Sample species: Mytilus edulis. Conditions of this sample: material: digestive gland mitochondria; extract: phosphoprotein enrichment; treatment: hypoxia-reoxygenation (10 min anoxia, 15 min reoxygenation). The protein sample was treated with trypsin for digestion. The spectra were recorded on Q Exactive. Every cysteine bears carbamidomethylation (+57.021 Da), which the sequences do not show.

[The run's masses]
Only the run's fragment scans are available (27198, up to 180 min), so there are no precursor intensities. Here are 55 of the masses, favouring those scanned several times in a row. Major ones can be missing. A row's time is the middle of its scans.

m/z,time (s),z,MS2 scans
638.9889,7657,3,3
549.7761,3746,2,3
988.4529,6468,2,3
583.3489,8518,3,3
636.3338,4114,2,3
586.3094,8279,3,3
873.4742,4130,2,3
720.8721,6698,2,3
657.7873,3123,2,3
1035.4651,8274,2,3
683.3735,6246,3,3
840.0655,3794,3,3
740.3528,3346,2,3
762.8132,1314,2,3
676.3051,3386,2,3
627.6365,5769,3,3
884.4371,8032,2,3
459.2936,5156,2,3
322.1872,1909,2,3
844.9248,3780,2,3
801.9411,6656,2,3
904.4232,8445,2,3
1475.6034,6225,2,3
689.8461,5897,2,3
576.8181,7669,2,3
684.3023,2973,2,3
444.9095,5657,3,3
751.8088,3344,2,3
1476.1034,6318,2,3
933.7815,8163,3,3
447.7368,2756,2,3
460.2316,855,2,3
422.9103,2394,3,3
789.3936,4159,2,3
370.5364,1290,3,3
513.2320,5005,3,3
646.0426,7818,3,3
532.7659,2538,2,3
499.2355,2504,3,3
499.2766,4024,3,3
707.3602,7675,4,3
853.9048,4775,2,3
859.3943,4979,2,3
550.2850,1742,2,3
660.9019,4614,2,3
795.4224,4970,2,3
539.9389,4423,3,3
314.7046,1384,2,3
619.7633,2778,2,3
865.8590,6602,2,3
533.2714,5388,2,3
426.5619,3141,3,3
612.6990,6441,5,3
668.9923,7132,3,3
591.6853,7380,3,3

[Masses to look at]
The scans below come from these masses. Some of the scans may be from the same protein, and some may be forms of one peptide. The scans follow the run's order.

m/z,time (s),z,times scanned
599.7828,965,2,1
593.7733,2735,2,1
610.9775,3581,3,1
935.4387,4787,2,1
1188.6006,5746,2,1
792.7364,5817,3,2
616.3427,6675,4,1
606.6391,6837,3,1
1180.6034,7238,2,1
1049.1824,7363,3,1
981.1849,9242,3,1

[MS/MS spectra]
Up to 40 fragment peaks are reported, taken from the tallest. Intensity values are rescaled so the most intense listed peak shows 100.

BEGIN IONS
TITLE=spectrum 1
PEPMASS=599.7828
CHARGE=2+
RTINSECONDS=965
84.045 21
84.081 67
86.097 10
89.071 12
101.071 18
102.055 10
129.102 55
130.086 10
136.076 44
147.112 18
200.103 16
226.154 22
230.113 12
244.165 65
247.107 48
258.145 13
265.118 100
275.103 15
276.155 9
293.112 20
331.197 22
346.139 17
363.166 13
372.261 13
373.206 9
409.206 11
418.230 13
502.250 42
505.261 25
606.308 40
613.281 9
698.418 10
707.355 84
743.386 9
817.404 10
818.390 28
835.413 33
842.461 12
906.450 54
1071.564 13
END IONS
Matched peaks: y1 (147.11); y2 (244.17); y3 (331.20); y4 (418.23); y5 (505.26); y6 (606.31); y7 (707.36); y8 (835.41); y9 (906.45); b2 (293.11); y1-18 (129.10); y1-17 (130.09); y2-18 (226.15); y8-18 (817.40); y8-17 (818.39); y8-18^2+ (409.21); b2-18 (275.10); b3-18 (346.14); a1 (102.06); a2 (265.12); internal AQ (200.10); internal QT (230.11); internal YAQ (363.17); immonium E-18 (84.05); immonium K-17 (84.08); immonium Q (101.07); immonium Y (136.08)
Candidate sequences: {"EYAQTTSSSPK": "almost certain"}
Source protein: Zinc finger protein-like 1,Zinc finger protein-like 1 homolog (MEDL_53129, A0A8S3UBA1)

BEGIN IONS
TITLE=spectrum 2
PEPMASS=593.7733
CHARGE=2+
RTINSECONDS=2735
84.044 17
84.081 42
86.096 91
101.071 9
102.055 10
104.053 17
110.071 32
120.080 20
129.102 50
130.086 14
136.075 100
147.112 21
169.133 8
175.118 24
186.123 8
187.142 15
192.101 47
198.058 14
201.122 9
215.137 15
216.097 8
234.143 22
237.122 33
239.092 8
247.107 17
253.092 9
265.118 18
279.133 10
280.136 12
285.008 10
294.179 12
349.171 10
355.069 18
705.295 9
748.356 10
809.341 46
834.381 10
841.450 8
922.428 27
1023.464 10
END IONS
Matched peaks: no ion series assigned
Candidate sequences: unassigned

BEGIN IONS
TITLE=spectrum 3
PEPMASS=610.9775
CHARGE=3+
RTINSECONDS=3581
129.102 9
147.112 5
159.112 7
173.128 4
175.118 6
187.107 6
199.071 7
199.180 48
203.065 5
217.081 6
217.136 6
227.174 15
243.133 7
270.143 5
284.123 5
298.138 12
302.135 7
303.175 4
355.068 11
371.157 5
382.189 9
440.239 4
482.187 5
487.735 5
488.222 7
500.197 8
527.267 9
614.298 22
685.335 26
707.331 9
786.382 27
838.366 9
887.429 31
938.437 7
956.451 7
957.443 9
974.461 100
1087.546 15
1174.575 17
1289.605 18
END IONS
Matched peaks: y1 (175.12); y2 (303.18); y3 (440.24); y4 (527.27); y5 (614.30); y6 (685.34); y7 (786.38); y8 (887.43); y9 (974.46); y9^2+ (487.74); y10 (1087.55); y11 (1174.58); y12 (1289.61); b2 (227.17); y9-18 (956.45); y9-17 (957.44); a2 (199.18); internal SV-28 (159.11); internal SV (187.11); internal ES-18 (199.07); internal DS (203.07); internal ES (217.08); internal IE (243.13); internal SVD-18 (284.12); internal SVD (302.14)
Candidate sequences: {"IIESVDSISTTASSHQR": "almost certain"}
Source protein: ATP-dependent 6-phosphofructokinase (MEDL_38709, A0A8S3T2K9)

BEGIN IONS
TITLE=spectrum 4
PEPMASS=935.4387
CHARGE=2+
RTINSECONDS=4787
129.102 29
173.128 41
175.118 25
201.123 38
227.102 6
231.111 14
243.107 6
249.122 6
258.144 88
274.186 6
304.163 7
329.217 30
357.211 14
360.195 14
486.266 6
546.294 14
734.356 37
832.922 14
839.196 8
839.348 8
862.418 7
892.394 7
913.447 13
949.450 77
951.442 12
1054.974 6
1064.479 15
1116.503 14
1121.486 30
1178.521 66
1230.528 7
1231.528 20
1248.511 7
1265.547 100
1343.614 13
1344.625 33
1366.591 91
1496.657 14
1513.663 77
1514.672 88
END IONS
Matched peaks: y1 (175.12); y2 (274.19); y5 (546.29); y7 (734.36); y8 (862.42); y9 (949.45); y10 (1064.48); y11 (1121.49); y12 (1178.52); y13 (1265.55); y14 (1366.59); y15 (1513.66); b2 (201.12); b3 (258.14); b4 (357.21); y13-17 (1248.51); y15-17 (1496.66); b5-18 (486.27); a2 (173.13); a4 (329.22); internal FT-18 (231.11); internal FT (249.12); internal GVF (304.16); y15 isotope (1514.67)
Candidate sequences: {"SLGVFTSGGDSQGMNSAVR": "almost certain"}
Source protein: a variant or close relative of ATP-dependent 6-phosphofructokinase (MEDL_38709, A0A8S3T2K9)
Probably co-isolated: VAQNILDSDYKFDNAR/2 at m/z 934.96, with y3 (360.20); y7 (913.45); y10 (1230.53); y11 (1343.61)

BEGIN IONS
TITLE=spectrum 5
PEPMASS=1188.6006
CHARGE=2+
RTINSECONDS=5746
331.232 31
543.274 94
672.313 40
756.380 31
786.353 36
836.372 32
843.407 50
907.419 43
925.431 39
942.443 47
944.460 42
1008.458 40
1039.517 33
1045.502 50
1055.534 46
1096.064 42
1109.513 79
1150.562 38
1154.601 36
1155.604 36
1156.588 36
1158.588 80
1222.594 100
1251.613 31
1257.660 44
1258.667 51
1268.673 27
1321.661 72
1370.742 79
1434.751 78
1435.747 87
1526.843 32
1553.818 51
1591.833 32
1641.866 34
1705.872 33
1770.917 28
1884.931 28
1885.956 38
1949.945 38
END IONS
Matched peaks: y3 (331.23); y7 (836.37); y8 (907.42); y9 (1008.46); y10 (1109.51); y11 (1222.59); y12 (1321.66); y13 (1434.75); b5 (543.27); b6 (672.31); b7 (786.35); b9 (942.44); b10 (1055.53); b11 (1154.60); y9-64 (944.46); y11-64 (1158.59); y12-64 (1257.66); y13-64 (1370.74); y15-64 (1526.84); b9-17 (925.43); b11 isotope (1155.60); y12-64 isotope (1258.67); y13 isotope (1435.75)
Candidate sequences: {"ADIKDENGVLVLTTANM[+15.9949]EDALK": "almost certain"}
Source protein: Protein disulfide-isomerase (MEDL_49254, A0A8S3TYR7)

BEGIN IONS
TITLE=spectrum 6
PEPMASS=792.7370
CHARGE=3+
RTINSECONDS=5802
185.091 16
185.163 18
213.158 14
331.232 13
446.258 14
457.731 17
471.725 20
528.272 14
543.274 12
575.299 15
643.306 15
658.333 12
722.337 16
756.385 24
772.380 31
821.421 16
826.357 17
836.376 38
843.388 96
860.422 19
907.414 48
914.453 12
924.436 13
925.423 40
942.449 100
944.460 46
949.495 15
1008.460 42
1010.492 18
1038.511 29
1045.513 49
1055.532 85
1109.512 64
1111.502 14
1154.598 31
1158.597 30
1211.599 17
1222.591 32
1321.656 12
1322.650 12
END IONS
Same neutral mass as scan 5, at another charge. The peaks in common include that scan's b11, y3, y7, y8, y9, y10, y11 and y12.
Matched peaks: y3 (331.23); y4 (446.26); y5 (575.30); y6 (722.34); y7 (836.38); y8 (907.41); y9 (1008.46); y10 (1109.51); y11 (1222.59); y12 (1321.66); b5 (543.27); b9 (942.45); b9^2+ (471.73); b10 (1055.53); b10^2+ (528.27); b11 (1154.60); y6-64 (658.33); y7-64 (772.38); y9-64 (944.46); y10-64 (1045.51); y11-64 (1158.60); b8-17 (826.36); b9-18 (924.44); b9-17 (925.42); b10-17 (1038.51); a9 (914.45); internal VL-28 (185.16); internal VL (213.16); y12 isotope (1322.65)
Candidate sequences: {"ADIKDENGVLVLTTANM[+15.9949]EDALK": "almost certain"}
Source protein: Protein disulfide-isomerase (MEDL_49254, A0A8S3TYR7)

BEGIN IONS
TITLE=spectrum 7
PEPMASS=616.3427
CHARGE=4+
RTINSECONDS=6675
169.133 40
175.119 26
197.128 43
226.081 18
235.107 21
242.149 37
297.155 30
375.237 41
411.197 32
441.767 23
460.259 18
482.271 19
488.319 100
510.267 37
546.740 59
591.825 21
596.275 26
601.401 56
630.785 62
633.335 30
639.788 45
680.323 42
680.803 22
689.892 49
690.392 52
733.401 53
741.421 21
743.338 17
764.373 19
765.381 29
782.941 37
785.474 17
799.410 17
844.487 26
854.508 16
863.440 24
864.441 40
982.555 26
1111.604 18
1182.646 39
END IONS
Matched peaks: y6 (741.42); y7 (854.51); y8 (982.56); y9 (1111.60); y10 (1182.65); y10^2+ (591.83); y12^2+ (689.89); y12^3+ (460.26); y13^2+ (733.40); y14^2+ (782.94); b3 (242.15); b8 (799.41); internal PAQ (297.16); internal PAQN (411.20); internal PAQNV (510.27); y12^2+ isotope (690.39)
Candidate sequences: {"AGIFPAQNVVSPVAEQLKEHLSK": "highly likely"}
Source protein: Zinc finger protein-like 1,Zinc finger protein-like 1 homolog (MEDL_53129, A0A8S3UBA1)

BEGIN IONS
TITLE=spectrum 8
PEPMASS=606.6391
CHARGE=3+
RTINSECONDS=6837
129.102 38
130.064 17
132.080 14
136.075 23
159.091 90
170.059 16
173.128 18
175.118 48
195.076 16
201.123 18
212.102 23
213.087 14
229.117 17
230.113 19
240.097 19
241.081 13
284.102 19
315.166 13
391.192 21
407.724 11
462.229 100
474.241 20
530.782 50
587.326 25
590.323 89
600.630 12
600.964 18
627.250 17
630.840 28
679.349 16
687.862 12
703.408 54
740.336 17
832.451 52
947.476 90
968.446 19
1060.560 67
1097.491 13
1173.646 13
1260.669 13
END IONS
Matched peaks: y1 (175.12); y3 (391.19); y4 (462.23); y5 (590.32); y6 (703.41); y7 (832.45); y8 (947.48); y8^2+ (474.24); y9 (1060.56); y9^2+ (530.78); y10 (1173.65); y10^2+ (587.33); y11 (1260.67); y11^2+ (630.84); y12^2+ (687.86); y7-18^2+ (407.72); y12-17^2+ (679.35); b2-18 (240.10); b2-17 (241.08); b5-18 (627.25); b6-18 (740.34); b8-18 (968.45); b9-18 (1097.49); a2 (230.11); precursor-18^3+ (600.63); precursor-17^3+ (600.96); internal SL-28 (173.13); internal SL (201.12); internal LD (229.12); internal NSL (315.17); immonium W (159.09)
Candidate sequences: {"QEWNSLLDELKATDR": "almost certain"}
Source protein: ATP-dependent 6-phosphofructokinase (MEDL_38709, A0A8S3T2K9)

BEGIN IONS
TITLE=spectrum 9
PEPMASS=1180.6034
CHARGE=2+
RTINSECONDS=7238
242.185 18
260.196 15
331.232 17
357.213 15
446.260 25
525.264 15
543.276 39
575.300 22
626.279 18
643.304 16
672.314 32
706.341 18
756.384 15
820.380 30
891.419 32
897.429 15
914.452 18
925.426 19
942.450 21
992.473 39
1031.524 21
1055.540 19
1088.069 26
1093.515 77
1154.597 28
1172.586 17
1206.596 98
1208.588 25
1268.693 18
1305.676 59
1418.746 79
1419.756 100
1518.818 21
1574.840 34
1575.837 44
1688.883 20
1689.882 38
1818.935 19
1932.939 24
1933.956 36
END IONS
Relative to scan 5, the neutral mass is about 15.99 Da lighter. Recurring here: scan 5's b5, b6, b9, b10, b11 and y3. Shifted by that mass: scan 5's y7 to 820.38, y8 to 891.42, y9 to 992.47, y10 to 1093.52, y11 to 1206.60.
Matched peaks: y2 (260.20); y3 (331.23); y4 (446.26); y5 (575.30); y6 (706.34); y7 (820.38); y8 (891.42); y9 (992.47); y10 (1093.52); y11 (1206.60); y12 (1305.68); y13 (1418.75); y15 (1574.84); y16 (1688.88); y18 (1932.94); b5 (543.28); b6 (672.31); b9 (942.45); b10 (1055.54); b11 (1154.60); y2-18 (242.19); b5-18 (525.26); b9-17 (925.43); a9 (914.45); internal DIK (357.21); y13 isotope (1419.76); y15 isotope (1575.84); y16 isotope (1689.88); y18 isotope (1933.96)
Candidate sequences: {"ADIKDENGVLVLTTANMEDALK": "almost certain"}
Source protein: Protein disulfide-isomerase (MEDL_49254, A0A8S3TYR7)

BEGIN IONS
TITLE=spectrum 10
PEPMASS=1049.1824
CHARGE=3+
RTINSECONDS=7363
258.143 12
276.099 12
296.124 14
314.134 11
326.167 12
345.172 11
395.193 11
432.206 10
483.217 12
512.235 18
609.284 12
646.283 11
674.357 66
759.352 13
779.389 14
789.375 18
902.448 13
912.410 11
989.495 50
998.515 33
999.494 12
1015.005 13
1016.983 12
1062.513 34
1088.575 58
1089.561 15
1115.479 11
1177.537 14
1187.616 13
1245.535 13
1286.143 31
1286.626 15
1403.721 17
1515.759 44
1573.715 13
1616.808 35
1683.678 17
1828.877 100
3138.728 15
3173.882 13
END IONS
Matched peaks: y6 (674.36); y7 (789.38); y7^2+ (395.19); y9 (989.50); y10 (1088.58); y11 (1187.62); y14 (1515.76); y15 (1616.81); y17 (1828.88); y24^2+ (1286.14); b3 (276.10); internal PDT-18 (296.12); internal PDT (314.13)
Candidate sequences: {"M[+15.9949]GAEAVLALMDAKPDTPACVVSLDGNQTVR": "highly likely"}
Source protein: ATP-dependent 6-phosphofructokinase (MEDL_38709, A0A8S3T2K9)

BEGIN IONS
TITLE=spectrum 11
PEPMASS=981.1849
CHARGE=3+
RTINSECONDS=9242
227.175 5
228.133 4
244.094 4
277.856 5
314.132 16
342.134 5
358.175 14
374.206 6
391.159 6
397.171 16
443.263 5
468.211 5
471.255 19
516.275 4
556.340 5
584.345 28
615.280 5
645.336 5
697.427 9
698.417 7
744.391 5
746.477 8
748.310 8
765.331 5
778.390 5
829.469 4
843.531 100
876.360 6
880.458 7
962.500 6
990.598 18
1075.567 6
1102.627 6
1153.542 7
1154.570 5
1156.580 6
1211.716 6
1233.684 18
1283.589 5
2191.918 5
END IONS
Matched peaks: y6 (746.48); y7 (843.53); y8 (990.60); y10 (1233.68); b2 (227.18); b7 (744.39); internal PTD (314.13); internal PPY (358.18); internal PYL (374.21); internal FDQ (391.16); internal PPYL (471.26); internal PPYLL (584.35); internal PPYLLI (697.43)
Candidate sequences: {"LIDGPFTLFAPTDTAFDQFPPYLLIK at M+1": "highly likely"}
Source protein: TGFBI (MEDL_9924, A0A8S3QHE4)

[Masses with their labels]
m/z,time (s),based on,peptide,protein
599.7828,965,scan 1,EYAQTTSSSPK,"Zinc finger protein-like 1,Zinc finger protein-like 1 homolog (A0A8S3UBA1)"
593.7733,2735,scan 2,unlabelled,-
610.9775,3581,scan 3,IIESVDSISTTASSHQR,ATP-dependent 6-phosphofructokinase (A0A8S3T2K9)
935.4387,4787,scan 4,SLGVFTSGGDSQGMNSAVR,a variant or close relative of ATP-dependent 6-phosphofructokinase (A0A8S3T2K9)
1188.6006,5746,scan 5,ADIKDENGVLVLTTANM[+15.9949]EDALK,Protein disulfide-isomerase (A0A8S3TYR7)
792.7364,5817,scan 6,ADIKDENGVLVLTTANM[+15.9949]EDALK,Protein disulfide-isomerase (A0A8S3TYR7)
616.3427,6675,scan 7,AGIFPAQNVVSPVAEQLKEHLSK,"Zinc finger protein-like 1,Zinc finger protein-like 1 homolog (A0A8S3UBA1)"
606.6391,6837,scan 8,QEWNSLLDELKATDR,ATP-dependent 6-phosphofructokinase (A0A8S3T2K9)
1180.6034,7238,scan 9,ADIKDENGVLVLTTANMEDALK,Protein disulfide-isomerase (A0A8S3TYR7)
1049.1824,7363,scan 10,M[+15.9949]GAEAVLALMDAKPDTPACVVSLDGNQTVR,ATP-dependent 6-phosphofructokinase (A0A8S3T2K9)
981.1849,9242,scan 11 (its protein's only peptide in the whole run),LIDGPFTLFAPTDTAFDQFPPYLLIK at M+1,TGFBI (A0A8S3QHE4) (rests on one peptide)

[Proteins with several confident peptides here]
- Scans 1 and 7: 2 peptides of Zinc finger protein-like 1,Zinc finger protein-like 1 homolog (MEDL_53129, A0A8S3UBA1). These scans cover residues 105-127 and 165-175 of its 286 residues.
- Scans 3, 4, 8 and 10: 4 peptides of ATP-dependent 6-phosphofructokinase (MEDL_38709, A0A8S3T2K9) or of its close relatives.